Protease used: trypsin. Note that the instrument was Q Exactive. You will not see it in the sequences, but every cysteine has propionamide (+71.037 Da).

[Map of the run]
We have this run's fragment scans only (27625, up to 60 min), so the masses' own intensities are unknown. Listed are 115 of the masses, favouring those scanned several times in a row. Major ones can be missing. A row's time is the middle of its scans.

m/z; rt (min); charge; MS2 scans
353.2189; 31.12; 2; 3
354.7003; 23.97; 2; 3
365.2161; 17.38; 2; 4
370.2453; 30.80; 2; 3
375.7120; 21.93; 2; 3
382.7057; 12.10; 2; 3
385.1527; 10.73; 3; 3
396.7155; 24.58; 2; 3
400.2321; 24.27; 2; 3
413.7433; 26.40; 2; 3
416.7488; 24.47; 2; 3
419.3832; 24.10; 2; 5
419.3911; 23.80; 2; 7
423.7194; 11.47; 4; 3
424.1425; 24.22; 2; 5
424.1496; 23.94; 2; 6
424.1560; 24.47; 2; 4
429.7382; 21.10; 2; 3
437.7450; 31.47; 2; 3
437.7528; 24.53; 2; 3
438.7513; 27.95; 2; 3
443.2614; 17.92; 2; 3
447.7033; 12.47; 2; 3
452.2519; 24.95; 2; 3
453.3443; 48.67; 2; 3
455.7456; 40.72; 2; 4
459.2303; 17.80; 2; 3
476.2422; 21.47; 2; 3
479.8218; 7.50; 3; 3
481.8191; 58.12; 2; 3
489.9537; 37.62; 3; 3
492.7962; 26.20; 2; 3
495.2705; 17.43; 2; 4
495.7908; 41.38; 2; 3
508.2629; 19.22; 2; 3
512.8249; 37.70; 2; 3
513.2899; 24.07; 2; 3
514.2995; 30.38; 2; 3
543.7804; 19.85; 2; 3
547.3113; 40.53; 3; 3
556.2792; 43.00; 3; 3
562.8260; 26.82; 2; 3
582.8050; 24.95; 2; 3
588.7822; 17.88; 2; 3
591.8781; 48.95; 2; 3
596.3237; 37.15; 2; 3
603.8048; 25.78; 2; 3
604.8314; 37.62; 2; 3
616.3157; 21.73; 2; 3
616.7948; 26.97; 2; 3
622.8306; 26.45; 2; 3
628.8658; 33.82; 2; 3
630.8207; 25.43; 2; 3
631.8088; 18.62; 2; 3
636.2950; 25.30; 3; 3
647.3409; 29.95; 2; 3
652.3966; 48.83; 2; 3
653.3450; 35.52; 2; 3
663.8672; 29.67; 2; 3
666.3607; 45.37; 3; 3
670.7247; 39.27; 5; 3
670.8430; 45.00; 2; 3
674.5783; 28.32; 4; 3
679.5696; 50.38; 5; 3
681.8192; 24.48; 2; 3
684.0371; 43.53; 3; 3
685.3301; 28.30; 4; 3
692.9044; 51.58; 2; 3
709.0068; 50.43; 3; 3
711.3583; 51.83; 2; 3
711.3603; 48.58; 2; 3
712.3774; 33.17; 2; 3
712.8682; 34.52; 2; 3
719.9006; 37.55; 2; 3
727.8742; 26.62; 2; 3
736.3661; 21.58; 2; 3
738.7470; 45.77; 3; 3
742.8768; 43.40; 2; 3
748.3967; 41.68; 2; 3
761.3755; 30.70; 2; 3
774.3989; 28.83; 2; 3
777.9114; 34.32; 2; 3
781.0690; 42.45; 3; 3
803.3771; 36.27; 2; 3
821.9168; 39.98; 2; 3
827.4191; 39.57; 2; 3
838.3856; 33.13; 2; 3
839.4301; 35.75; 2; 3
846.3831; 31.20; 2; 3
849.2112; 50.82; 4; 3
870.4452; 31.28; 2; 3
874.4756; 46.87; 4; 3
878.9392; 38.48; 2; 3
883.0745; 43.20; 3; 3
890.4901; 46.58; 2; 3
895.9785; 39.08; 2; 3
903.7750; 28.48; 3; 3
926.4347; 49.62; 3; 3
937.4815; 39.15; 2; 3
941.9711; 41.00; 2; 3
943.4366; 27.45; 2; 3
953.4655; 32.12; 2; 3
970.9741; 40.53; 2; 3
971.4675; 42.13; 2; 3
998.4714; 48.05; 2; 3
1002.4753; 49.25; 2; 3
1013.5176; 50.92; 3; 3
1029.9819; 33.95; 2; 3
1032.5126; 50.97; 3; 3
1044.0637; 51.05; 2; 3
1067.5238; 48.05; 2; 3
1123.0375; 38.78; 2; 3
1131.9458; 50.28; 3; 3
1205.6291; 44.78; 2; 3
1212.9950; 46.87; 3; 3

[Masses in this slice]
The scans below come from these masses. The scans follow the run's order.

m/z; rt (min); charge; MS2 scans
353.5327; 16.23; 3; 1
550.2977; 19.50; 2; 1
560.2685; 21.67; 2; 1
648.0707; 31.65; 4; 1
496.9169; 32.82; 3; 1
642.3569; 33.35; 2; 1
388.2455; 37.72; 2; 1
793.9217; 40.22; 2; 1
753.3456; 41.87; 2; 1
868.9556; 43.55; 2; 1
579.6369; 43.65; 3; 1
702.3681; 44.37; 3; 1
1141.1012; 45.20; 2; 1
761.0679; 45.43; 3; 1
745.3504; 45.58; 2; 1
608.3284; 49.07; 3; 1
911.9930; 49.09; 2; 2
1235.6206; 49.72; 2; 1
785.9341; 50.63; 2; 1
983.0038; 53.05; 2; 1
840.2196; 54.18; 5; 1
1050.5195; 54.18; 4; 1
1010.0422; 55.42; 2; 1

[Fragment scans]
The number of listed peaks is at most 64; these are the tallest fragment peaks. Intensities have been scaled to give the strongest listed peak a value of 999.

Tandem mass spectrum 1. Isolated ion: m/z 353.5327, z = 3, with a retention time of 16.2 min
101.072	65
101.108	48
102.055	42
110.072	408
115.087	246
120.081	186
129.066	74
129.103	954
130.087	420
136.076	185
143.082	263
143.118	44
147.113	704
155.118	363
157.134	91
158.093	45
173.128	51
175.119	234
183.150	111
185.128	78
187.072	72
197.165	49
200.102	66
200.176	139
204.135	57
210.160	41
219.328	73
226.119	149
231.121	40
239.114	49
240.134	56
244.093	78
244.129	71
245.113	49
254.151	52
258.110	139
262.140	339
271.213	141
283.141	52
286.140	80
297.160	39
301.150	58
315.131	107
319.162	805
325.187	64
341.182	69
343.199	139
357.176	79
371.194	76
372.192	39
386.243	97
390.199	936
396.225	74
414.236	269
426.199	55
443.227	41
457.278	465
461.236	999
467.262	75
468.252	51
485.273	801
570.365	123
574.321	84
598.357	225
Candidate peptides:
1. KVDAAIAAGDK: 99%
Interpreted peaks:
101.072	65	internal AG-CO
101.108	48	a1
102.055	42	?
110.072	408	?
115.087	246	internal AA-CO
120.081	186	?
129.066	74	internal AG
129.103	954	y1-H2O
130.087	420	y1-NH3
136.076	185	?
143.082	263	internal AA
143.118	44	?
147.113	704	y1
155.118	363	?
157.134	91	internal AI-CO
158.093	45	?
173.128	51	?
175.119	234	?
183.150	111	?
185.128	78	internal AI
187.072	72	internal DA
197.165	49	?
200.102	66	internal AAG
200.176	139	a2
204.135	57	?
210.160	41	b2-H2O
219.328	73	?
226.119	149	?
231.121	40	y5++
239.114	49	?
240.134	56	?
244.093	78	internal AGD
244.129	71	y2-H2O
245.113	49	y2-NH3
254.151	52	?
258.110	139	internal DAA
262.140	339	y2
271.213	141	?
283.141	52	?
286.140	80	internal VDA
297.160	39	?
301.150	58	y3-H2O
315.131	107	internal AAGD
319.162	805	y3
325.187	64	b3-H2O
341.182	69	?
343.199	139	b3
357.176	79	internal VDAA
371.194	76	internal DAAI
372.192	39	y4-H2O
386.243	97	a4
390.199	936	y4
396.225	74	b4-H2O
414.236	269	b4
426.199	55	?
443.227	41	y5-H2O
457.278	465	a5
461.236	999	y5
467.262	75	b5-H2O
468.252	51	?
485.273	801	b5
570.365	123	a6
574.321	84	y6
598.357	225	b6

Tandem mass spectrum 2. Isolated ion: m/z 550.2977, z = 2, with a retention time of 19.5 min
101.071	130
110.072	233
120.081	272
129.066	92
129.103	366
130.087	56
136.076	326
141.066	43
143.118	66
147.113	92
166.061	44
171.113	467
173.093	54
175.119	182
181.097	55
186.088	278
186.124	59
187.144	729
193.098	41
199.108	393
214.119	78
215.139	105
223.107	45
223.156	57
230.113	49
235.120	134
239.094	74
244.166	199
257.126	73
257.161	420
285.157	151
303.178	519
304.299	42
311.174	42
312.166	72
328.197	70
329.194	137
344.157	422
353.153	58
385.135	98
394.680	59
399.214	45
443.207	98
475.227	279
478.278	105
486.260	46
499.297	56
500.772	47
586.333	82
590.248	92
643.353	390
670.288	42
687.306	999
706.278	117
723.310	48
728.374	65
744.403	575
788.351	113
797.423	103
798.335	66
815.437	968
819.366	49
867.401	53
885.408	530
Candidate peptides:
1. AGGVATGSGIGPR: 50%
2. AGGVATGSGLGPR: 50%
These differ only by I and L, which have the same mass.
Interpreted peaks for the first candidate:
101.071	130	a2
110.072	233	?
120.081	272	?
129.066	92	b2
129.103	366	?
130.087	56	?
136.076	326	?
141.066	43	?
143.118	66	?
147.113	92	?
166.061	44	?
171.113	467	?
173.093	54	?
175.119	182	y1
181.097	55	?
186.088	278	b3
186.124	59	?
187.144	729	?
193.098	41	?
199.108	393	?
214.119	78	internal GGV
215.139	105	?
223.107	45	?
223.156	57	?
230.113	49	internal ATG
235.120	134	?
239.094	74	?
244.166	199	?
257.126	73	?
257.161	420	a4
285.157	151	b4
303.178	519	?
304.299	42	?
311.174	42	?
312.166	72	y3-NH3
328.197	70	?
329.194	137	y3
344.157	422	?
353.153	58	?
385.135	98	?
394.680	59	?
399.214	45	y9-H2O++
443.207	98	?
475.227	279	?
478.278	105	?
486.260	46	?
499.297	56	y5
500.772	47	?
586.333	82	y6
590.248	92	?
643.353	390	y7
670.288	42	?
687.306	999	?
706.278	117	?
723.310	48	?
728.374	65	?
744.403	575	y8
788.351	113	?
797.423	103	y9-H2O
798.335	66	?
815.437	968	y9
819.366	49	?
867.401	53	?
885.408	530	?

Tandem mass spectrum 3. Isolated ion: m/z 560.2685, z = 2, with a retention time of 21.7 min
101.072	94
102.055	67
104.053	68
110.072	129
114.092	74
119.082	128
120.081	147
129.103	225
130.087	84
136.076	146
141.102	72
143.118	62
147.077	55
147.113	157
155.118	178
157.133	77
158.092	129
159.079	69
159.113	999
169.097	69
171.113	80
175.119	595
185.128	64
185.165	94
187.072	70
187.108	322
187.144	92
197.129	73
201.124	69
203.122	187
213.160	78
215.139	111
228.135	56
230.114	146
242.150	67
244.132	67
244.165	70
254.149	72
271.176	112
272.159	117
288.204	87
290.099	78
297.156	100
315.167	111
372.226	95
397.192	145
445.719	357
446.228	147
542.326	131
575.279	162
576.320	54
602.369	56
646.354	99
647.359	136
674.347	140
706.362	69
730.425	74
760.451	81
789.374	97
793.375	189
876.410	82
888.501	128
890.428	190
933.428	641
Candidate peptides:
1. SVGSDVEEAAR: 99%
Interpreted peaks:
101.072	94	?
102.055	67	Imm-E
104.053	68	?
110.072	129	?
114.092	74	?
119.082	128	?
120.081	147	?
129.103	225	?
130.087	84	?
136.076	146	?
141.102	72	?
143.118	62	?
147.077	55	?
147.113	157	?
155.118	178	?
157.133	77	?
158.092	129	y1-NH3
159.079	69	?
159.113	999	a2
169.097	69	b2-H2O
171.113	80	?
175.119	595	y1
185.128	64	?
185.165	94	?
187.072	70	?
187.108	322	b2
187.144	92	?
197.129	73	?
201.124	69	?
203.122	187	?
213.160	78	?
215.139	111	?
228.135	56	?
230.114	146	?
242.150	67	?
244.132	67	b3
244.165	70	?
254.149	72	?
271.176	112	?
272.159	117	?
288.204	87	?
290.099	78	?
297.156	100	?
315.167	111	?
372.226	95	?
397.192	145	?
445.719	357	?
446.228	147	?
542.326	131	?
575.279	162	y5
576.320	54	?
602.369	56	?
646.354	99	?
647.359	136	?
674.347	140	y6
706.362	69	?
730.425	74	?
760.451	81	?
789.374	97	y7
793.375	189	?
876.410	82	y8
888.501	128	?
890.428	190	?
933.428	641	y9

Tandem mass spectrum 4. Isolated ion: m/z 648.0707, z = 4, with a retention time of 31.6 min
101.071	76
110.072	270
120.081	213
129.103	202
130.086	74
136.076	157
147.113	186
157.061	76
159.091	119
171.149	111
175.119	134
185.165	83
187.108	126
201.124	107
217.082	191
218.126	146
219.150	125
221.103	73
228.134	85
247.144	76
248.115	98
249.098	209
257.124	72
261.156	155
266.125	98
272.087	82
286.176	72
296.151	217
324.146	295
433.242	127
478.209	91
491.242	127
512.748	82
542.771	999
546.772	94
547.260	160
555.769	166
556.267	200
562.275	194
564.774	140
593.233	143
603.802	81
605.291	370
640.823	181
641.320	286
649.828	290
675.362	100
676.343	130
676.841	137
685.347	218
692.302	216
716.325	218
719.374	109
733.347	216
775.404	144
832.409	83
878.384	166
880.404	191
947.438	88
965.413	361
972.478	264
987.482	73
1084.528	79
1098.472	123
Candidate peptides:
1. QHPGIHELESIGAVSSDVQGDTANK: 90%
Interpreted peaks:
101.071	76	a1
110.072	270	Imm-H
120.081	213	?
129.103	202	y1-H2O
130.086	74	y1-NH3
136.076	157	?
147.113	186	y1
157.061	76	?
159.091	119	?
171.149	111	?
175.119	134	?
185.165	83	?
187.108	126	?
201.124	107	?
217.082	191	?
218.126	146	?
219.150	125	?
221.103	73	?
228.134	85	internal GAV
247.144	76	?
248.115	98	b2-H2O
249.098	209	b2-NH3
257.124	72	?
261.156	155	y2
266.125	98	b2
272.087	82	?
286.176	72	?
296.151	217	?
324.146	295	?
433.242	127	y4
478.209	91	?
491.242	127	?
512.748	82	b9-NH3++
542.771	999	?
546.772	94	?
547.260	160	?
555.769	166	b10-H2O++
556.267	200	b10-NH3++
562.275	194	?
564.774	140	b10++
593.233	143	?
603.802	81	?
605.291	370	y6
640.823	181	b12-H2O++
641.320	286	b12-NH3++
649.828	290	b12++
675.362	100	?
676.343	130	b13-H2O++
676.841	137	b13-NH3++
685.347	218	b13++
692.302	216	?
716.325	218	y7-NH3
719.374	109	?
733.347	216	y7
775.404	144	?
832.409	83	y8
878.384	166	?
880.404	191	?
947.438	88	y9
965.413	361	?
972.478	264	?
987.482	73	?
1084.528	79	?
1098.472	123	?

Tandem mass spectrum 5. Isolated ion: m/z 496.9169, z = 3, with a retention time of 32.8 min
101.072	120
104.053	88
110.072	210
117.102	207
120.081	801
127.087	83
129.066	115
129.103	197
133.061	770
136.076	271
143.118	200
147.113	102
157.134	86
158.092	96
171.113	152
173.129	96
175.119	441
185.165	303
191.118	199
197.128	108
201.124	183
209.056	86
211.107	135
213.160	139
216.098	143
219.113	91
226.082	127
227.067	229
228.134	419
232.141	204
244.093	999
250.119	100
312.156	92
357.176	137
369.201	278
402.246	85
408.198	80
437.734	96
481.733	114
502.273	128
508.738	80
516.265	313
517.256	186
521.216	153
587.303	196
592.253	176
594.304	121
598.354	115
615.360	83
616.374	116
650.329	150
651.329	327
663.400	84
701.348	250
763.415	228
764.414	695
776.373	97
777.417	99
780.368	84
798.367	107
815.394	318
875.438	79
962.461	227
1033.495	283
Candidate peptides:
1. DQIVAFNNAFHGR: 99%
Interpreted peaks:
101.072	120	Imm-Q
104.053	88	?
110.072	210	Imm-H
117.102	207	?
120.081	801	Imm-F
127.087	83	?
129.066	115	?
129.103	197	?
133.061	770	?
136.076	271	?
143.118	200	internal VA-CO
147.113	102	?
157.134	86	?
158.092	96	y1-NH3
171.113	152	internal VA
173.129	96	?
175.119	441	y1
185.165	303	internal IV-CO
191.118	199	internal AF-CO
197.128	108	?
201.124	183	?
209.056	86	?
211.107	135	?
213.160	139	internal IV
216.098	143	a2
219.113	91	internal AF
226.082	127	b2-H2O
227.067	229	b2-NH3
228.134	419	?
232.141	204	y2
244.093	999	b2
250.119	100	?
312.156	92	?
357.176	137	b3
369.201	278	y3
402.246	85	?
408.198	80	y7++
437.734	96	?
481.733	114	y8++
502.273	128	?
508.738	80	y9-NH3++
516.265	313	y4
517.256	186	y9++
521.216	153	?
587.303	196	y5
592.253	176	?
594.304	121	?
598.354	115	?
615.360	83	?
616.374	116	?
650.329	150	?
651.329	327	?
663.400	84	?
701.348	250	y6
763.415	228	?
764.414	695	?
776.373	97	?
777.417	99	?
780.368	84	?
798.367	107	y7-NH3
815.394	318	y7
875.438	79	?
962.461	227	y8
1033.495	283	y9

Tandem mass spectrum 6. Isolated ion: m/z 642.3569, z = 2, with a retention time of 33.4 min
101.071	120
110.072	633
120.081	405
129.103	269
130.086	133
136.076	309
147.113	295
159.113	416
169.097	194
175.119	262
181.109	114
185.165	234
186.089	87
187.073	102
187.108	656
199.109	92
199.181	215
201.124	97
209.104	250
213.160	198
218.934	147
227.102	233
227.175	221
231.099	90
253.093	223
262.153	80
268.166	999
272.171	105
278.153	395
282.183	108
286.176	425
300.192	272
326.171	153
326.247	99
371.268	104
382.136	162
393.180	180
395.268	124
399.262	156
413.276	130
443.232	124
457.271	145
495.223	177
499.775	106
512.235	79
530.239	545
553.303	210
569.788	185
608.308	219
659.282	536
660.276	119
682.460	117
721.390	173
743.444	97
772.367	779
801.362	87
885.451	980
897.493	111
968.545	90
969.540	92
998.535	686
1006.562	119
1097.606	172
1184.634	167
Candidate peptides:
1. VSVLLIEHDMK: 99%
Interpreted peaks:
101.071	120	?
110.072	633	Imm-H
120.081	405	?
129.103	269	y1-H2O
130.086	133	y1-NH3
136.076	309	?
147.113	295	y1
159.113	416	a2
169.097	194	b2-H2O
175.119	262	?
181.109	114	?
185.165	234	internal VL-CO
186.089	87	?
187.073	102	?
187.108	656	b2
199.109	92	?
199.181	215	internal LL-CO
201.124	97	?
209.104	250	?
213.160	198	internal VL
218.934	147	?
227.102	233	?
227.175	221	internal LL
231.099	90	?
253.093	223	internal HD
262.153	80	?
268.166	999	b3-H2O
272.171	105	?
278.153	395	y2
282.183	108	internal SVL-H2O
286.176	425	b3
300.192	272	internal SVL
326.171	153	?
326.247	99	internal VLL
371.268	104	a4
382.136	162	internal EHD
393.180	180	y3
395.268	124	?
399.262	156	b4
413.276	130	internal SVLL
443.232	124	y7++
457.271	145	?
495.223	177	internal IEHD
499.775	106	y8++
512.235	79	?
530.239	545	y4
553.303	210	?
569.788	185	?
608.308	219	?
659.282	536	y5
660.276	119	?
682.460	117	?
721.390	173	?
743.444	97	?
772.367	779	y6
801.362	87	?
885.451	980	y7
897.493	111	?
968.545	90	?
969.540	92	?
998.535	686	y8
1006.562	119	b9
1097.606	172	y9
1184.634	167	y10

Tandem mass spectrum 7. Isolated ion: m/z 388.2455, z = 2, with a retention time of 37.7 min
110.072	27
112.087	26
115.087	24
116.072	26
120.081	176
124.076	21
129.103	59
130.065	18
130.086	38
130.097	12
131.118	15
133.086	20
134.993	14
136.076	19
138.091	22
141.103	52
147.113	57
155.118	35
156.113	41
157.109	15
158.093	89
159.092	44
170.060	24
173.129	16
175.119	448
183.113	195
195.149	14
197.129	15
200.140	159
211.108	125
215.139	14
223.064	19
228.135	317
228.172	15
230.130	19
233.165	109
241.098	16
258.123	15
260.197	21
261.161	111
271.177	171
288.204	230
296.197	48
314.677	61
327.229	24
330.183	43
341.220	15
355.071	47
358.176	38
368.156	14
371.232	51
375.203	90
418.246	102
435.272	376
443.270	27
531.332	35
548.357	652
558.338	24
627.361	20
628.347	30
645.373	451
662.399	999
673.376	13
Candidate peptides:
1. VAGIFLR: 80%
Interpreted peaks:
110.072	27	?
112.087	26	Imm-R-NH3
115.087	24	?
116.072	26	?
120.081	176	Imm-F
124.076	21	?
129.103	59	?
130.065	18	?
130.086	38	?
130.097	12	?
131.118	15	?
133.086	20	?
134.993	14	?
136.076	19	?
138.091	22	?
141.103	52	?
147.113	57	?
155.118	35	?
156.113	41	?
157.109	15	y1-H2O
158.093	89	y1-NH3
159.092	44	?
170.060	24	?
173.129	16	?
175.119	448	y1
183.113	195	?
195.149	14	?
197.129	15	?
200.140	159	a3
211.108	125	?
215.139	14	?
223.064	19	?
228.135	317	b3
228.172	15	?
230.130	19	?
233.165	109	internal IF-CO
241.098	16	?
258.123	15	?
260.197	21	?
261.161	111	internal IF
271.177	171	y2-NH3
288.204	230	y2
296.197	48	?
314.677	61	?
327.229	24	?
330.183	43	?
341.220	15	b4
355.071	47	?
358.176	38	?
368.156	14	?
371.232	51	?
375.203	90	?
418.246	102	y3-NH3
435.272	376	y3
443.270	27	?
531.332	35	y4-NH3
548.357	652	y4
558.338	24	?
627.361	20	?
628.347	30	?
645.373	451	?
662.399	999	?
673.376	13	?

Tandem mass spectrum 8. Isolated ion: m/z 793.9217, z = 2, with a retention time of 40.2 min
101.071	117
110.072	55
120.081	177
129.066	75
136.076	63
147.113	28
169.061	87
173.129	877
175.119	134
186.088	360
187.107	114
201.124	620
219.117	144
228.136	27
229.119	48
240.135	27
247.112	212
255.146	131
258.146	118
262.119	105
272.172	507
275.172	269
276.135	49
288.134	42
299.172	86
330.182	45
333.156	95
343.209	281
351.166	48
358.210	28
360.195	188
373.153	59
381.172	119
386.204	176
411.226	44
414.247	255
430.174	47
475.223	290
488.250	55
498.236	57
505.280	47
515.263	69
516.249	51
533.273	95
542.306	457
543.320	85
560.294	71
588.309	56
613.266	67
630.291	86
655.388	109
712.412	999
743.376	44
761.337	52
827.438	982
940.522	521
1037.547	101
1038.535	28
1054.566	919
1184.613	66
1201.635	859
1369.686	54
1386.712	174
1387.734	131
Candidate peptides:
1. SLGQFNLDGIQAAPR: 99%
Interpreted peaks:
101.071	117	Imm-Q
110.072	55	?
120.081	177	Imm-F
129.066	75	?
136.076	63	?
147.113	28	?
169.061	87	?
173.129	877	a2
175.119	134	y1
186.088	360	internal GQ
187.107	114	?
201.124	620	b2
219.117	144	?
228.136	27	internal NL
229.119	48	internal LD
240.135	27	b3-H2O
247.112	212	?
255.146	131	y2-NH3
258.146	118	b3
262.119	105	internal FN
272.172	507	y2
275.172	269	?
276.135	49	internal QF
288.134	42	?
299.172	86	internal LGQ
330.182	45	?
333.156	95	internal GQF
343.209	281	y3
351.166	48	?
358.210	28	a4
360.195	188	?
373.153	59	?
381.172	119	?
386.204	176	b4
411.226	44	?
414.247	255	y4
430.174	47	?
475.223	290	?
488.250	55	?
498.236	57	?
505.280	47	a5
515.263	69	b5-H2O
516.249	51	b5-NH3
533.273	95	b5
542.306	457	y5
543.320	85	?
560.294	71	?
588.309	56	?
613.266	67	?
630.291	86	b6-NH3
655.388	109	y6
712.412	999	y7
743.376	44	b7-NH3
761.337	52	?
827.438	982	y8
940.522	521	y9
1037.547	101	y10-NH3
1038.535	28	?
1054.566	919	y10
1184.613	66	y11-NH3
1201.635	859	y11
1369.686	54	y13-NH3
1386.712	174	y13
1387.734	131	?

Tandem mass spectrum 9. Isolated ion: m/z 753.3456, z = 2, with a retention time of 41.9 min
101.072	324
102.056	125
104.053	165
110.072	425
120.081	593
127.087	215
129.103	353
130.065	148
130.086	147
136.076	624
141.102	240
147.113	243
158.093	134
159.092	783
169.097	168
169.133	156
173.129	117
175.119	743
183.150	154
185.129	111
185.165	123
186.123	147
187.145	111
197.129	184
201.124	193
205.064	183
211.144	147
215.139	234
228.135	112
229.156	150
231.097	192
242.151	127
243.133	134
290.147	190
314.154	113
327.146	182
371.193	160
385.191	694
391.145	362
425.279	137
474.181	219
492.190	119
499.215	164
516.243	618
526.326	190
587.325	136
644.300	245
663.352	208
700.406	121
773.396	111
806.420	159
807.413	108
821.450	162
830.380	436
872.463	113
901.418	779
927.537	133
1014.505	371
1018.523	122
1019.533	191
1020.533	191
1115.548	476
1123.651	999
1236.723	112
Candidate peptides:
1. M[Oxidation]GWTIAWQPEDR: 99%
Interpreted peaks:
101.072	324	Imm-Q
102.056	125	Imm-E
104.053	165	Imm-M
110.072	425	?
120.081	593	?
127.087	215	?
129.103	353	?
130.065	148	?
130.086	147	?
136.076	624	?
141.102	240	?
147.113	243	?
158.093	134	y1-NH3
159.092	783	Imm-W
169.097	168	?
169.133	156	?
173.129	117	?
175.119	743	y1
183.150	154	?
185.129	111	?
185.165	123	?
186.123	147	?
187.145	111	?
197.129	184	?
201.124	193	?
205.064	183	b2
211.144	147	?
215.139	234	?
228.135	112	?
229.156	150	?
231.097	192	?
242.151	127	?
243.133	134	?
290.147	190	y2
314.154	113	?
327.146	182	b3-CH4SO
371.193	160	?
385.191	694	?
391.145	362	b3
425.279	137	?
474.181	219	b4-H2O
492.190	119	b4
499.215	164	y4-NH3
516.243	618	y4
526.326	190	?
587.325	136	?
644.300	245	y5
663.352	208	?
700.406	121	?
773.396	111	?
806.420	159	?
807.413	108	?
821.450	162	?
830.380	436	y6
872.463	113	?
901.418	779	y7
927.537	133	?
1014.505	371	y8
1018.523	122	?
1019.533	191	?
1020.533	191	?
1115.548	476	y9
1123.651	999	?
1236.723	112	?

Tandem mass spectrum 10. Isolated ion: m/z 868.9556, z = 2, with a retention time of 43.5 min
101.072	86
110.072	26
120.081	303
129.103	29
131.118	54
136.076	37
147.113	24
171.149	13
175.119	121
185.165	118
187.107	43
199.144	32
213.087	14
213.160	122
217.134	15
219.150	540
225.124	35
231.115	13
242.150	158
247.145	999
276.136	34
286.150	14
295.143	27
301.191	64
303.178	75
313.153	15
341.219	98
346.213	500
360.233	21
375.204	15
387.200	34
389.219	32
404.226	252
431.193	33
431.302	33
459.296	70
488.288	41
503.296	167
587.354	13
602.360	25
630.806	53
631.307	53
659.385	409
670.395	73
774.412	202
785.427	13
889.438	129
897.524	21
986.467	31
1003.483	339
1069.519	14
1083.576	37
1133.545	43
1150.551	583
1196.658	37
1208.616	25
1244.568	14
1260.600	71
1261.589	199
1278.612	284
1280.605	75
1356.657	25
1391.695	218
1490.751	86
Candidate peptides:
1. FVVLQFNDDGVVTQR: 99%
Interpreted peaks:
101.072	86	Imm-Q
110.072	26	?
120.081	303	Imm-F
129.103	29	?
131.118	54	?
136.076	37	?
147.113	24	?
171.149	13	internal VV-CO
175.119	121	y1
185.165	118	internal VL-CO
187.107	43	?
199.144	32	internal VV
213.087	14	?
213.160	122	internal VL
217.134	15	?
219.150	540	a2
225.124	35	?
231.115	13	?
242.150	158	internal LQ
247.145	999	b2
276.136	34	internal QF
286.150	14	y2-NH3
295.143	27	?
301.191	64	?
303.178	75	y2
313.153	15	?
341.219	98	internal VLQ
346.213	500	b3
360.233	21	?
375.204	15	?
387.200	34	y3-NH3
389.219	32	internal LQF
404.226	252	y3
431.193	33	?
431.302	33	a4
459.296	70	b4
488.288	41	internal VLQF
503.296	167	y4
587.354	13	b5
602.360	25	y5
630.806	53	y11-H2O++
631.307	53	y11-H2O++ iso1
659.385	409	y6
670.395	73	?
774.412	202	y7
785.427	13	?
889.438	129	y8
897.524	21	?
986.467	31	?
1003.483	339	y9
1069.519	14	?
1083.576	37	?
1133.545	43	?
1150.551	583	y10
1196.658	37	?
1208.616	25	?
1244.568	14	?
1260.600	71	y11-H2O
1261.589	199	y11-NH3
1278.612	284	y11
1280.605	75	?
1356.657	25	?
1391.695	218	y12
1490.751	86	y13

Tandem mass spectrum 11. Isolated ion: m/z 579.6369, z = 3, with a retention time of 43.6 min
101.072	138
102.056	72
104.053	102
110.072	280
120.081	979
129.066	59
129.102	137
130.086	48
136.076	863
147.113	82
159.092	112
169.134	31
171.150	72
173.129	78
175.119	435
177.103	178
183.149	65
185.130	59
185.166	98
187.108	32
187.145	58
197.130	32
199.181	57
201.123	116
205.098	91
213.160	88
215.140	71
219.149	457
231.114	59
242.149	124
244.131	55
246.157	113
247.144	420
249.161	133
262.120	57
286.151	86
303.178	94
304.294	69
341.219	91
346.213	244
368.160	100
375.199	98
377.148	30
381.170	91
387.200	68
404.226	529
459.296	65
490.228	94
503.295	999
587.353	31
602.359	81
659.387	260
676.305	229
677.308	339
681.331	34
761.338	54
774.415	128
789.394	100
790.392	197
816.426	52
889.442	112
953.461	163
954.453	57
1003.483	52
The same neutral mass as scan 10, in a different charge state and at about the same time. Shared peaks include that scan's y2, y3, y4, y5, y6, y7, y8 and y9.
Candidate peptides:
1. FVVLQFNDDGVVTQR: 99%
Interpreted peaks:
101.072	138	Imm-Q
102.056	72	?
104.053	102	?
110.072	280	?
120.081	979	Imm-F
129.066	59	?
129.102	137	?
130.086	48	?
136.076	863	?
147.113	82	?
159.092	112	?
169.134	31	?
171.150	72	?
173.129	78	internal VT-CO
175.119	435	y1
177.103	178	?
183.149	65	?
185.130	59	?
185.166	98	internal VL-CO
187.108	32	?
187.145	58	?
197.130	32	?
199.181	57	?
201.123	116	internal VT
205.098	91	?
213.160	88	internal VL
215.140	71	?
219.149	457	a2
231.114	59	?
242.149	124	internal LQ
244.131	55	?
246.157	113	?
247.144	420	b2
249.161	133	?
262.120	57	internal FN
286.151	86	y2-NH3
303.178	94	y2
304.294	69	?
341.219	91	internal VLQ
346.213	244	b3
368.160	100	?
375.199	98	?
377.148	30	internal FND
381.170	91	?
387.200	68	y3-NH3
404.226	529	y3
459.296	65	b4
490.228	94	?
503.295	999	y4
587.353	31	b5
602.359	81	y5
659.387	260	y6
676.305	229	?
677.308	339	?
681.331	34	?
761.338	54	?
774.415	128	y7
789.394	100	?
790.392	197	?
816.426	52	?
889.442	112	y8
953.461	163	?
954.453	57	?
1003.483	52	y9
Likely interfering peptide: GFYLWDEAR [z=2] - 205.10 -> b2, 246.16 -> y2, 368.16 -> b3, 375.20 -> y3, 490.23 -> y4, 676.31 -> y5, 789.39 -> y6

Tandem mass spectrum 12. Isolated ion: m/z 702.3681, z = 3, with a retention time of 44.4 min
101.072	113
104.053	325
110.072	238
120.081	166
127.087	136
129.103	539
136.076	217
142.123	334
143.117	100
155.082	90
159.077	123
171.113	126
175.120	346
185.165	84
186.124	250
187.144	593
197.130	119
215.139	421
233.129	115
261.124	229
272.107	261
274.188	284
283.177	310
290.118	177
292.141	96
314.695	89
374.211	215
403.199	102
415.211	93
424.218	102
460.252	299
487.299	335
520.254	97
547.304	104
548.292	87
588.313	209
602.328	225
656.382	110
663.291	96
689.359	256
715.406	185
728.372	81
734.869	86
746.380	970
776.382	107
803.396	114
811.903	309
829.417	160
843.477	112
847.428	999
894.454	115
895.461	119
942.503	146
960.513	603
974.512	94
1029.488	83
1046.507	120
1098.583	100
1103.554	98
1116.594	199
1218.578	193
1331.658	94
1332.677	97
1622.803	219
Candidate peptides: not identified

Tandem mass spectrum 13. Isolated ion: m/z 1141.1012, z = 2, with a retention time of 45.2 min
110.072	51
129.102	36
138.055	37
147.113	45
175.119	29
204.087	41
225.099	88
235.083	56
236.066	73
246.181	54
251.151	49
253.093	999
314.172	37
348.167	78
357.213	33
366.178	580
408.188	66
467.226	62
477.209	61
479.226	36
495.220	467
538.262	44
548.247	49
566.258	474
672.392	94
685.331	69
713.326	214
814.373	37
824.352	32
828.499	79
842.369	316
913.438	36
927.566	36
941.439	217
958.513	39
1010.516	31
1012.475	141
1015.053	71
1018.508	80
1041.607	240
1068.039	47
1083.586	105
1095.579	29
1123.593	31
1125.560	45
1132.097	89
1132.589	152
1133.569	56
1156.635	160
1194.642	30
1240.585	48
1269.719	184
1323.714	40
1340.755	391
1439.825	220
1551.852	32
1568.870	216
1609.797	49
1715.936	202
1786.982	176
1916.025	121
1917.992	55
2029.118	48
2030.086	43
Candidate peptides:
1. DHLEAFEVALDNVRPTVEVK: 99%
Interpreted peaks:
110.072	51	Imm-H
129.102	36	y1-H2O
138.055	37	?
147.113	45	y1
175.119	29	?
204.087	41	?
225.099	88	a2
235.083	56	b2-H2O
236.066	73	?
246.181	54	y2
251.151	49	internal HL
253.093	999	b2
314.172	37	internal LEA
348.167	78	b3-H2O
357.213	33	y3-H2O
366.178	580	b3
408.188	66	?
467.226	62	a4
477.209	61	b4-H2O
479.226	36	?
495.220	467	b4
538.262	44	a5
548.247	49	b5-H2O
566.258	474	b5
672.392	94	y6
685.331	69	a6
713.326	214	b6
814.373	37	a7
824.352	32	b7-H2O
828.499	79	y7
842.369	316	b7
913.438	36	a8
927.566	36	y8
941.439	217	b8
958.513	39	y17++
1010.516	31	?
1012.475	141	b9
1015.053	71	y18++
1018.508	80	b18++
1041.607	240	y9
1068.039	47	b19++
1083.586	105	y19++
1095.579	29	?
1123.593	31	?
1125.560	45	b10
1132.097	89	parent-H2O++
1132.589	152	parent-NH3++
1133.569	56	?
1156.635	160	y10
1194.642	30	?
1240.585	48	b11
1269.719	184	y11
1323.714	40	?
1340.755	391	y12
1439.825	220	y13
1551.852	32	y14-NH3
1568.870	216	y14
1609.797	49	b14
1715.936	202	y15
1786.982	176	y16
1916.025	121	y17
1917.992	55	?
2029.118	48	?
2030.086	43	?

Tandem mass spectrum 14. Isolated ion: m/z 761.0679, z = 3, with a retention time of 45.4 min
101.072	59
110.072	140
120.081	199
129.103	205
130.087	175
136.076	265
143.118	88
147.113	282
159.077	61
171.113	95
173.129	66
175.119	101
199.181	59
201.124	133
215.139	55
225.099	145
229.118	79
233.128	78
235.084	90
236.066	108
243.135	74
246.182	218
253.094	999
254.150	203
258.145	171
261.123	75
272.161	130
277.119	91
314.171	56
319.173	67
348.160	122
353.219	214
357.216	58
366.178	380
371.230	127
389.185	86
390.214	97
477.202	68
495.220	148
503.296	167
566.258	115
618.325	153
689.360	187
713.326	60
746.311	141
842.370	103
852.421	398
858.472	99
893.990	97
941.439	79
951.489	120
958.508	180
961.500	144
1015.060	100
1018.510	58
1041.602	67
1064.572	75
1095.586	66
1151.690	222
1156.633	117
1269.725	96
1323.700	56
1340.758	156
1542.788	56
The same neutral mass as scan 13, in a different charge state and at about the same time. The peaks in common include scan 13's y1, y2, y9, y10, y11, y12, y17++ and y18++.
Candidate peptides:
1. DHLEAFEVALDNVRPTVEVK: 99%
Interpreted peaks:
101.072	59	?
110.072	140	Imm-H
120.081	199	Imm-F
129.103	205	y1-H2O
130.087	175	y1-NH3
136.076	265	?
143.118	88	internal VA-CO
147.113	282	y1
159.077	61	?
171.113	95	internal VA
173.129	66	internal TV-CO
175.119	101	?
199.181	59	?
201.124	133	internal TV
215.139	55	internal LE-CO
225.099	145	a2
229.118	79	internal EV
233.128	78	?
235.084	90	b2-H2O
236.066	108	?
243.135	74	internal LE
246.182	218	y2
253.094	999	b2
254.150	203	?
258.145	171	?
261.123	75	?
272.161	130	?
277.119	91	internal FE
314.171	56	internal LEA
319.173	67	?
348.160	122	?
353.219	214	?
357.216	58	y3-H2O
366.178	380	b3
371.230	127	?
389.185	86	?
390.214	97	?
477.202	68	internal EAFE
495.220	148	b4
503.296	167	?
566.258	115	b5
618.325	153	?
689.360	187	?
713.326	60	b6
746.311	141	?
842.370	103	b7
852.421	398	?
858.472	99	y15++
893.990	97	y16++
941.439	79	b8
951.489	120	?
958.508	180	y17++
961.500	144	?
1015.060	100	y18++
1018.510	58	b18++
1041.602	67	y9
1064.572	75	?
1095.586	66	?
1151.690	222	?
1156.633	117	y10
1269.725	96	y11
1323.700	56	?
1340.758	156	y12
1542.788	56	?

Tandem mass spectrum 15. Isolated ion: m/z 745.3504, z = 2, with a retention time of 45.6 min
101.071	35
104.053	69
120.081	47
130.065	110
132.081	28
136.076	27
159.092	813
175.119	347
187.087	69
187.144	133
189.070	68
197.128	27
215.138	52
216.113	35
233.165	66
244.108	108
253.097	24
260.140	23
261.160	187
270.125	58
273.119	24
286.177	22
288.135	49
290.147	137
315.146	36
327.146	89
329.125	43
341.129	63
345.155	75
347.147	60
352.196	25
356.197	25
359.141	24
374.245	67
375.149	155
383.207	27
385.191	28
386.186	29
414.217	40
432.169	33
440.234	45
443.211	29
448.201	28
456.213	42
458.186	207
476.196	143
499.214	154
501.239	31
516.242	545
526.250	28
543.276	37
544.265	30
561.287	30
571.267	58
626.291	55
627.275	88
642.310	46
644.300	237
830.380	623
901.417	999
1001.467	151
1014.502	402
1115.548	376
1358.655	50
Relative to scan 9, the neutral mass is about 15.99 Da lighter. The peaks in common include scan 9's y1, y2, y4, y5, y6, y7, y8 and y9. Moved by the same mass: that scan's b2 to 189.07, b3 to 375.15, b4 to 476.20.
Candidate peptides:
1. MGWTIAWQPEDR: 99%
Interpreted peaks:
101.071	35	Imm-Q
104.053	69	Imm-M
120.081	47	?
130.065	110	?
132.081	28	?
136.076	27	?
159.092	813	Imm-W
175.119	347	y1
187.087	69	?
187.144	133	internal TI-CO
189.070	68	b2
197.128	27	internal TI-H2O
215.138	52	internal TI
216.113	35	internal GW-CO
233.165	66	?
244.108	108	internal GW
253.097	24	?
260.140	23	internal WT-CO
261.160	187	?
270.125	58	internal WT-H2O
273.119	24	y2-NH3
286.177	22	internal TIA
288.135	49	internal WT
290.147	137	y2
315.146	36	internal WQ
327.146	89	internal GWT-H2O
329.125	43	?
341.129	63	?
345.155	75	internal GWT
347.147	60	?
352.196	25	?
356.197	25	?
359.141	24	?
374.245	67	?
375.149	155	b3
383.207	27	?
385.191	28	?
386.186	29	internal AWQ
414.217	40	?
432.169	33	?
440.234	45	?
443.211	29	?
448.201	28	a4
456.213	42	?
458.186	207	b4-H2O
476.196	143	b4
499.214	154	y4-NH3
501.239	31	?
516.242	545	y4
526.250	28	?
543.276	37	?
544.265	30	?
561.287	30	?
571.267	58	b5-H2O
626.291	55	y5-H2O
627.275	88	y5-NH3
642.310	46	b6-H2O
644.300	237	y5
830.380	623	y6
901.417	999	y7
1001.467	151	?
1014.502	402	y8
1115.548	376	y9
1358.655	50	y11

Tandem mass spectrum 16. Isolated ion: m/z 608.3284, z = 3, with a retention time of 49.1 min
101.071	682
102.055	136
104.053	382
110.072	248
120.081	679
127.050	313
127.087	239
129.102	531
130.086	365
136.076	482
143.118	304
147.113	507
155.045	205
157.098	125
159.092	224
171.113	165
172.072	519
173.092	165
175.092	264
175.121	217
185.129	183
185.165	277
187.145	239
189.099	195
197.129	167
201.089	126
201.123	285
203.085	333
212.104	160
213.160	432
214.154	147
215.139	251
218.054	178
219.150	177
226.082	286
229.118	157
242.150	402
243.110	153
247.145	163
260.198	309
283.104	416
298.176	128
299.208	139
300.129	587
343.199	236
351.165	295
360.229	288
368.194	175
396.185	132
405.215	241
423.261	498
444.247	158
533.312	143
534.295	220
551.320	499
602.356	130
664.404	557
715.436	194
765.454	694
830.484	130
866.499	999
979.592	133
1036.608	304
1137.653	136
Candidate peptides:
1. GNQLAMATGLTTLQYLK: 99%
Interpreted peaks:
101.071	682	Imm-Q
102.055	136	?
104.053	382	Imm-M
110.072	248	?
120.081	679	?
127.050	313	?
127.087	239	?
129.102	531	y1-H2O
130.086	365	y1-NH3
136.076	482	Imm-Y
143.118	304	internal GL-CO
147.113	507	y1
155.045	205	b2-NH3
157.098	125	?
159.092	224	?
171.113	165	internal GL
172.072	519	b2
173.092	165	internal AT
175.092	264	internal AM-CO
175.121	217	?
185.129	183	internal LA
185.165	277	?
187.145	239	internal LT-CO
189.099	195	?
197.129	167	internal LT-H2O
201.089	126	?
201.123	285	?
203.085	333	internal AM
212.104	160	?
213.160	432	?
214.154	147	internal QL-CO
215.139	251	internal LT
218.054	178	?
219.150	177	?
226.082	286	?
229.118	157	?
242.150	402	internal QL
243.110	153	internal NQ
247.145	163	?
260.198	309	y2
283.104	416	b3-NH3
298.176	128	?
299.208	139	?
300.129	587	b3
343.199	236	internal TLQ
351.165	295	?
360.229	288	?
368.194	175	?
396.185	132	b4-NH3
405.215	241	internal LQY
423.261	498	y3
444.247	158	internal TTLQ
533.312	143	y4-H2O
534.295	220	y4-NH3
551.320	499	y4
602.356	130	?
664.404	557	y5
715.436	194	?
765.454	694	y6
830.484	130	?
866.499	999	y7
979.592	133	y8
1036.608	304	y9
1137.653	136	y10

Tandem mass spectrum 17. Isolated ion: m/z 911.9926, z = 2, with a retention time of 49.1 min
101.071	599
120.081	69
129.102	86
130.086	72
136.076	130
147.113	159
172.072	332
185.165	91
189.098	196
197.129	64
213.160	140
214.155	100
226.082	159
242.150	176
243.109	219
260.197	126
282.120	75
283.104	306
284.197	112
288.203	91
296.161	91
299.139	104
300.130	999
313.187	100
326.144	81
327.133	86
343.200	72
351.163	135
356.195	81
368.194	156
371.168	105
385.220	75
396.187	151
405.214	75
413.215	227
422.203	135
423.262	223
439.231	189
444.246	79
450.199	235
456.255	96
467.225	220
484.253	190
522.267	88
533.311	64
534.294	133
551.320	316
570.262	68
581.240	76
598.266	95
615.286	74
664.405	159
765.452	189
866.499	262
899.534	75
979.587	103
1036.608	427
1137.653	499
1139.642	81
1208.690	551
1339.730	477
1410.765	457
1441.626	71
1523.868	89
Same neutral mass as scan 16, in a different charge state and at about the same time. Recurring here: that scan's y3, y4, y5, y6, y7, y8, y9 and y10.
Candidate peptides:
1. GNQLAMATGLTTLQYLK: 99%
Interpreted peaks:
101.071	599	Imm-Q
120.081	69	?
129.102	86	y1-H2O
130.086	72	y1-NH3
136.076	130	Imm-Y
147.113	159	y1
172.072	332	b2
185.165	91	?
189.098	196	?
197.129	64	?
213.160	140	?
214.155	100	internal QL-CO
226.082	159	?
242.150	176	internal QL
243.109	219	internal NQ
260.197	126	y2
282.120	75	b3-H2O
283.104	306	b3-NH3
284.197	112	?
288.203	91	?
296.161	91	?
299.139	104	?
300.130	999	b3
313.187	100	internal QLA
326.144	81	?
327.133	86	?
343.200	72	internal TLQ
351.163	135	?
356.195	81	internal NQL
368.194	156	?
371.168	105	?
385.220	75	a4
396.187	151	b4-NH3
405.214	75	internal LQY
413.215	227	b4
422.203	135	?
423.262	223	y3
439.231	189	?
444.246	79	internal TTLQ
450.199	235	?
456.255	96	a5
467.225	220	b5-NH3
484.253	190	b5
522.267	88	?
533.311	64	y4-H2O
534.294	133	y4-NH3
551.320	316	y4
570.262	68	?
581.240	76	?
598.266	95	b6-NH3
615.286	74	?
664.405	159	y5
765.452	189	y6
866.499	262	y7
899.534	75	?
979.587	103	y8
1036.608	427	y9
1137.653	499	y10
1139.642	81	?
1208.690	551	y11
1339.730	477	y12
1410.765	457	y13
1441.626	71	?
1523.868	89	?

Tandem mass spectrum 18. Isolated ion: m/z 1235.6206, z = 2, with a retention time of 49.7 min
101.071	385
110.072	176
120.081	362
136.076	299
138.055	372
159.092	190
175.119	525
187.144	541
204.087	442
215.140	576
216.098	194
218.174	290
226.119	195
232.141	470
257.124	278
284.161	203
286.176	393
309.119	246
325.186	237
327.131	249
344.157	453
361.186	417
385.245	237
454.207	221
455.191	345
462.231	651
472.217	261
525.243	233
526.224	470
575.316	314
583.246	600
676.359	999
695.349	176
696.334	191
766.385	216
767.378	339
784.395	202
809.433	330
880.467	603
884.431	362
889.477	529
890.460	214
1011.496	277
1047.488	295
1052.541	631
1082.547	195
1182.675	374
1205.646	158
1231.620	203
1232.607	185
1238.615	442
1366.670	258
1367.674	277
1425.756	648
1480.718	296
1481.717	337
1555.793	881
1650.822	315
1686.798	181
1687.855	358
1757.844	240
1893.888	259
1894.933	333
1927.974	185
Candidate peptides: unknown

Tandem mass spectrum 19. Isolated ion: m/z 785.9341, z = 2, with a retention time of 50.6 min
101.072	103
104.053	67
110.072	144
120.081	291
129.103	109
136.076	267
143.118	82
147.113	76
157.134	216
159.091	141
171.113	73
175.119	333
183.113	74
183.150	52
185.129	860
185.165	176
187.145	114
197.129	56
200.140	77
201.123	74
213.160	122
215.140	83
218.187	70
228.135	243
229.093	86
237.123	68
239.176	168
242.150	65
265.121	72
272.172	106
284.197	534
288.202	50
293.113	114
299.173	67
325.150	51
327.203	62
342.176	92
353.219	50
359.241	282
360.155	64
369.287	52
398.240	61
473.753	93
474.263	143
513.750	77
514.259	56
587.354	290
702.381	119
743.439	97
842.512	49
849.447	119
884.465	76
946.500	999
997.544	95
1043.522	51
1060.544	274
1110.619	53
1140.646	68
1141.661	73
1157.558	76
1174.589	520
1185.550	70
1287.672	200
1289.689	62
Candidate peptides:
1. LAVINNPFDIDAIR: 99%
Interpreted peaks:
101.072	103	?
104.053	67	?
110.072	144	?
120.081	291	Imm-F
129.103	109	?
136.076	267	?
143.118	82	internal AV-CO
147.113	76	?
157.134	216	a2
159.091	141	?
171.113	73	internal AV
175.119	333	y1
183.113	74	?
183.150	52	?
185.129	860	b2
185.165	176	internal VI-CO
187.145	114	?
197.129	56	?
200.140	77	internal IN-CO
201.123	74	?
213.160	122	internal VI
215.140	83	?
218.187	70	?
228.135	243	internal IN
229.093	86	internal NN
237.123	68	?
239.176	168	?
242.150	65	?
265.121	72	?
272.172	106	?
284.197	534	b3
288.202	50	y2
293.113	114	?
299.173	67	?
325.150	51	?
327.203	62	internal VIN
342.176	92	internal INN
353.219	50	?
359.241	282	y3
360.155	64	internal PFD
369.287	52	?
398.240	61	internal AVIN
473.753	93	y8++
474.263	143	y4
513.750	77	?
514.259	56	?
587.354	290	y5
702.381	119	y6
743.439	97	?
842.512	49	?
849.447	119	y7
884.465	76	?
946.500	999	y8
997.544	95	?
1043.522	51	y9-NH3
1060.544	274	y9
1110.619	53	?
1140.646	68	?
1141.661	73	?
1157.558	76	y10-NH3
1174.589	520	y10
1185.550	70	?
1287.672	200	y11
1289.689	62	?

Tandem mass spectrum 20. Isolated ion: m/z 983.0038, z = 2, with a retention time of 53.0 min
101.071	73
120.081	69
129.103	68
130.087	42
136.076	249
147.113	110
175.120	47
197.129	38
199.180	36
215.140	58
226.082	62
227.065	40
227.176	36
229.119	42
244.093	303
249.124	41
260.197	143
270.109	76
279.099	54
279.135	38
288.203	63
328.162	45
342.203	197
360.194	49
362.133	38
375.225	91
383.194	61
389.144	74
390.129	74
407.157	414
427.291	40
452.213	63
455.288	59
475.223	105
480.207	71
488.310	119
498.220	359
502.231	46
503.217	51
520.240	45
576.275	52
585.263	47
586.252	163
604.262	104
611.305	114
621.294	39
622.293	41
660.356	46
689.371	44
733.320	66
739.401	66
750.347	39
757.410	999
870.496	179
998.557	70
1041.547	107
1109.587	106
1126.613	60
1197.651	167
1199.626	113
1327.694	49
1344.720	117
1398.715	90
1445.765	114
Candidate peptides:
1. QDYLTFAQQLPGDLDIK: 99%
Interpreted peaks:
101.071	73	a1
120.081	69	Imm-F
129.103	68	y1-H2O
130.087	42	y1-NH3
136.076	249	Imm-Y
147.113	110	y1
175.120	47	?
197.129	38	internal LT-H2O
199.180	36	?
215.140	58	internal LT
226.082	62	b2-H2O
227.065	40	b2-NH3
227.176	36	?
229.119	42	internal DL
244.093	303	b2
249.124	41	internal TF
260.197	143	y2
270.109	76	internal PGD
279.099	54	internal DY
279.135	38	?
288.203	63	?
328.162	45	internal AQQ
342.203	197	internal LDI
360.194	49	?
362.133	38	?
375.225	91	y3
383.194	61	internal LPGD
389.144	74	b3-H2O
390.129	74	b3-NH3
407.157	414	b3
427.291	40	?
452.213	63	?
455.288	59	?
475.223	105	?
480.207	71	?
488.310	119	y4
498.220	359	internal PGDLD
502.231	46	b4-H2O
503.217	51	b4-NH3
520.240	45	b4
576.275	52	?
585.263	47	?
586.252	163	?
604.262	104	b5-NH3
611.305	114	internal PGDLDI
621.294	39	b5
622.293	41	?
660.356	46	y6
689.371	44	?
733.320	66	?
739.401	66	y7-H2O
750.347	39	b6-H2O
757.410	999	y7
870.496	179	y8
998.557	70	y9
1041.547	107	?
1109.587	106	y10-NH3
1126.613	60	y10
1197.651	167	y11
1199.626	113	?
1327.694	49	y12-NH3
1344.720	117	y12
1398.715	90	?
1445.765	114	y13

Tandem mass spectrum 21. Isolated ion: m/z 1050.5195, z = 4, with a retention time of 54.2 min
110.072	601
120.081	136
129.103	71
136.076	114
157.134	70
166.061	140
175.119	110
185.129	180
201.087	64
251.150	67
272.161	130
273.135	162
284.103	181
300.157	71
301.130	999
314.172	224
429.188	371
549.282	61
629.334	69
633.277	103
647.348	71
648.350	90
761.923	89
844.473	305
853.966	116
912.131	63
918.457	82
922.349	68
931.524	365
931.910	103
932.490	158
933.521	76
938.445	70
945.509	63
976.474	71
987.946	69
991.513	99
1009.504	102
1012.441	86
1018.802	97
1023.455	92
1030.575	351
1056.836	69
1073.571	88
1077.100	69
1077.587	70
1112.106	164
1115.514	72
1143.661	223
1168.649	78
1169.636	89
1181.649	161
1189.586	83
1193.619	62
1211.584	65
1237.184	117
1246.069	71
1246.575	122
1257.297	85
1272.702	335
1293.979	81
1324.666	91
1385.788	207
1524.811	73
Candidate peptides:
1. YHQGFSSDVETEGGMVHLALAFNPSHLEIVSPVVMGSVR selected as M+2: 90%
Interpreted peaks:
110.072	601	Imm-H
120.081	136	Imm-F
129.103	71	?
136.076	114	Imm-Y
157.134	70	internal LA-CO
166.061	140	?
175.119	110	y1
185.129	180	internal LA
201.087	64	?
251.150	67	internal HL
272.161	130	?
273.135	162	a2
284.103	181	?
300.157	71	?
301.130	999	b2
314.172	224	?
429.188	371	b3
549.282	61	y5
629.334	69	?
633.277	103	b5
647.348	71	?
648.350	90	y6
761.923	89	y14++
844.473	305	y8
853.966	116	y16++
912.131	63	?
918.457	82	?
922.349	68	?
931.524	365	?
931.910	103	?
932.490	158	?
933.521	76	?
938.445	70	?
945.509	63	?
976.474	71	?
987.946	69	b18++
991.513	99	?
1009.504	102	?
1012.441	86	?
1018.802	97	b28+++
1023.455	92	b19++
1030.575	351	y10
1056.836	69	?
1073.571	88	?
1077.100	69	?
1077.587	70	?
1112.106	164	y21++
1115.514	72	b21++
1143.661	223	y11
1168.649	78	y22++
1169.636	89	?
1181.649	161	?
1189.586	83	?
1193.619	62	?
1211.584	65	?
1237.184	117	y23++
1246.069	71	b23++
1246.575	122	b23++ iso1
1257.297	85	?
1272.702	335	y12
1293.979	81	?
1324.666	91	?
1385.788	207	y13
1524.811	73	?

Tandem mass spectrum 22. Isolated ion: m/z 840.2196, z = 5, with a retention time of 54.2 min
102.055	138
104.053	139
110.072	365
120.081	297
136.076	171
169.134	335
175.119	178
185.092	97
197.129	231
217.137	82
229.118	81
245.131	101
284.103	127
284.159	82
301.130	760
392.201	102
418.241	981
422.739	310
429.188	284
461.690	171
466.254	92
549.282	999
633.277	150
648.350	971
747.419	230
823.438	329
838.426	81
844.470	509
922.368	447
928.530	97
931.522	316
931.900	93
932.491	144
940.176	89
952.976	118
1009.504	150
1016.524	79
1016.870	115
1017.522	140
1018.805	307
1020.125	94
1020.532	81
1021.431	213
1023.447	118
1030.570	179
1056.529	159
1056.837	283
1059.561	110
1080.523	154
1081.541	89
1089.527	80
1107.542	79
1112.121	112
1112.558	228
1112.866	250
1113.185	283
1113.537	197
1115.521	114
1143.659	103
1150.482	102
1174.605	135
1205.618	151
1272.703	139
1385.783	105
Candidate peptides:
1. YHQGFSSDVETEGGMVHLALAFNPSHLEIVSPVVMGSVR: 99%
Interpreted peaks:
102.055	138	Imm-E
104.053	139	Imm-M
110.072	365	Imm-H
120.081	297	Imm-F
136.076	171	Imm-Y
169.134	335	internal PV-CO
175.119	178	y1
185.092	97	internal PS
197.129	231	internal PV
217.137	82	?
229.118	81	internal VE
245.131	101	?
284.103	127	?
284.159	82	internal VSP
301.130	760	b2
392.201	102	?
418.241	981	y4
422.739	310	y8++
429.188	284	b3
461.690	171	b8++
466.254	92	y9++
549.282	999	y5
633.277	150	b5
648.350	971	y6
747.419	230	y7
823.438	329	?
838.426	81	?
844.470	509	y8
922.368	447	b8
928.530	97	?
931.522	316	?
931.900	93	?
932.491	144	?
940.176	89	?
952.976	118	?
1009.504	150	?
1016.524	79	y29+++
1016.870	115	?
1017.522	140	?
1018.805	307	b28+++
1020.125	94	?
1020.532	81	?
1021.431	213	b9
1023.447	118	b19++
1030.570	179	y10
1056.529	159	?
1056.837	283	?
1059.561	110	?
1080.523	154	?
1081.541	89	?
1089.527	80	b30+++
1107.542	79	?
1112.121	112	?
1112.558	228	?
1112.866	250	?
1113.185	283	?
1113.537	197	?
1115.521	114	b21++
1143.659	103	y11
1150.482	102	b10
1174.605	135	?
1205.618	151	?
1272.703	139	y12
1385.783	105	y13

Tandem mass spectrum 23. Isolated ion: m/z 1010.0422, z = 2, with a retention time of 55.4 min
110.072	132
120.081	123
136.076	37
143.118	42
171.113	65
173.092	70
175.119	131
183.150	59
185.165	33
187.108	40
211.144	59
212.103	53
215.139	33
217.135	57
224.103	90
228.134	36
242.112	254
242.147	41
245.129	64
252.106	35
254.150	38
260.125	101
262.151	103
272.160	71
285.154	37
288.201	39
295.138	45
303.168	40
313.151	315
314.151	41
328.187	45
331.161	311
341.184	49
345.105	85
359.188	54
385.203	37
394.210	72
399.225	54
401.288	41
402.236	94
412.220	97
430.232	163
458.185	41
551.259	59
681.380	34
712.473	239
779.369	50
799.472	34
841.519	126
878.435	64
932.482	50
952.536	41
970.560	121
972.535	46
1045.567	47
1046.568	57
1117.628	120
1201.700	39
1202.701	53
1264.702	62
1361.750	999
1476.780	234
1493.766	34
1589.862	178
Candidate peptides:
1. ASTAVLDPFFEEPTLIIR: 99%
Interpreted peaks:
110.072	132	?
120.081	123	Imm-F
136.076	37	?
143.118	42	internal AV-CO
171.113	65	internal AV
173.092	70	internal TA
175.119	131	y1
183.150	59	?
185.165	33	?
187.108	40	?
211.144	59	?
212.103	53	?
215.139	33	internal TL
217.135	57	internal PF-CO
224.103	90	?
228.134	36	?
242.112	254	b3-H2O
242.147	41	?
245.129	64	internal PF
252.106	35	?
254.150	38	internal TAV-H2O
260.125	101	b3
262.151	103	?
272.160	71	internal TAV
285.154	37	?
288.201	39	y2
295.138	45	?
303.168	40	a4
313.151	315	b4-H2O
314.151	41	?
328.187	45	internal VLD
331.161	311	b4
341.184	49	?
345.105	85	?
359.188	54	?
385.203	37	?
394.210	72	?
399.225	54	internal AVLD
401.288	41	y3
402.236	94	a5
412.220	97	b5-H2O
430.232	163	b5
458.185	41	?
551.259	59	?
681.380	34	y11++
712.473	239	y6
779.369	50	?
799.472	34	?
841.519	126	y7
878.435	64	?
932.482	50	?
952.536	41	?
970.560	121	y8
972.535	46	?
1045.567	47	?
1046.568	57	?
1117.628	120	y9
1201.700	39	?
1202.701	53	?
1264.702	62	y10
1361.750	999	y11
1476.780	234	y12
1493.766	34	?
1589.862	178	y13

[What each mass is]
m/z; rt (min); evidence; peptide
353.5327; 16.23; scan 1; KVDAAIAAGDK
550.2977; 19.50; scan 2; AGGVATGSGIGPR (I or L uncertain)
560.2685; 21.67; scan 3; SVGSDVEEAAR
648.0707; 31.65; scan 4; QHPGIHELESIGAVSSDVQGDTANK
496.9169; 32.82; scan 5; DQIVAFNNAFHGR
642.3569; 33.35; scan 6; VSVLLIEHDMK
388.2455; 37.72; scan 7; VAGIFLR (uncertain)
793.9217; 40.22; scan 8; SLGQFNLDGIQAAPR
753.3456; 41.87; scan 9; M[Oxidation]GWTIAWQPEDR
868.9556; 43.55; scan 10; FVVLQFNDDGVVTQR
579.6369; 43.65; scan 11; FVVLQFNDDGVVTQR
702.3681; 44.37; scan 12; unlabelled
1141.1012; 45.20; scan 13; DHLEAFEVALDNVRPTVEVK
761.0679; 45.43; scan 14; DHLEAFEVALDNVRPTVEVK
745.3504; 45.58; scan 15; MGWTIAWQPEDR
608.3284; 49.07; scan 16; GNQLAMATGLTTLQYLK
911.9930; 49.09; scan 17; GNQLAMATGLTTLQYLK
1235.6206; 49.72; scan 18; unlabelled
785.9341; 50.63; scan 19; LAVINNPFDIDAIR
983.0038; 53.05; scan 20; QDYLTFAQQLPGDLDIK
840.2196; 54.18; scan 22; YHQGFSSDVETEGGMVHLALAFNPSHLEIVSPVVMGSVR
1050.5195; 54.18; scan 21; YHQGFSSDVETEGGMVHLALAFNPSHLEIVSPVVMGSVR selected as M+2
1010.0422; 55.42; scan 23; ASTAVLDPFFEEPTLIIR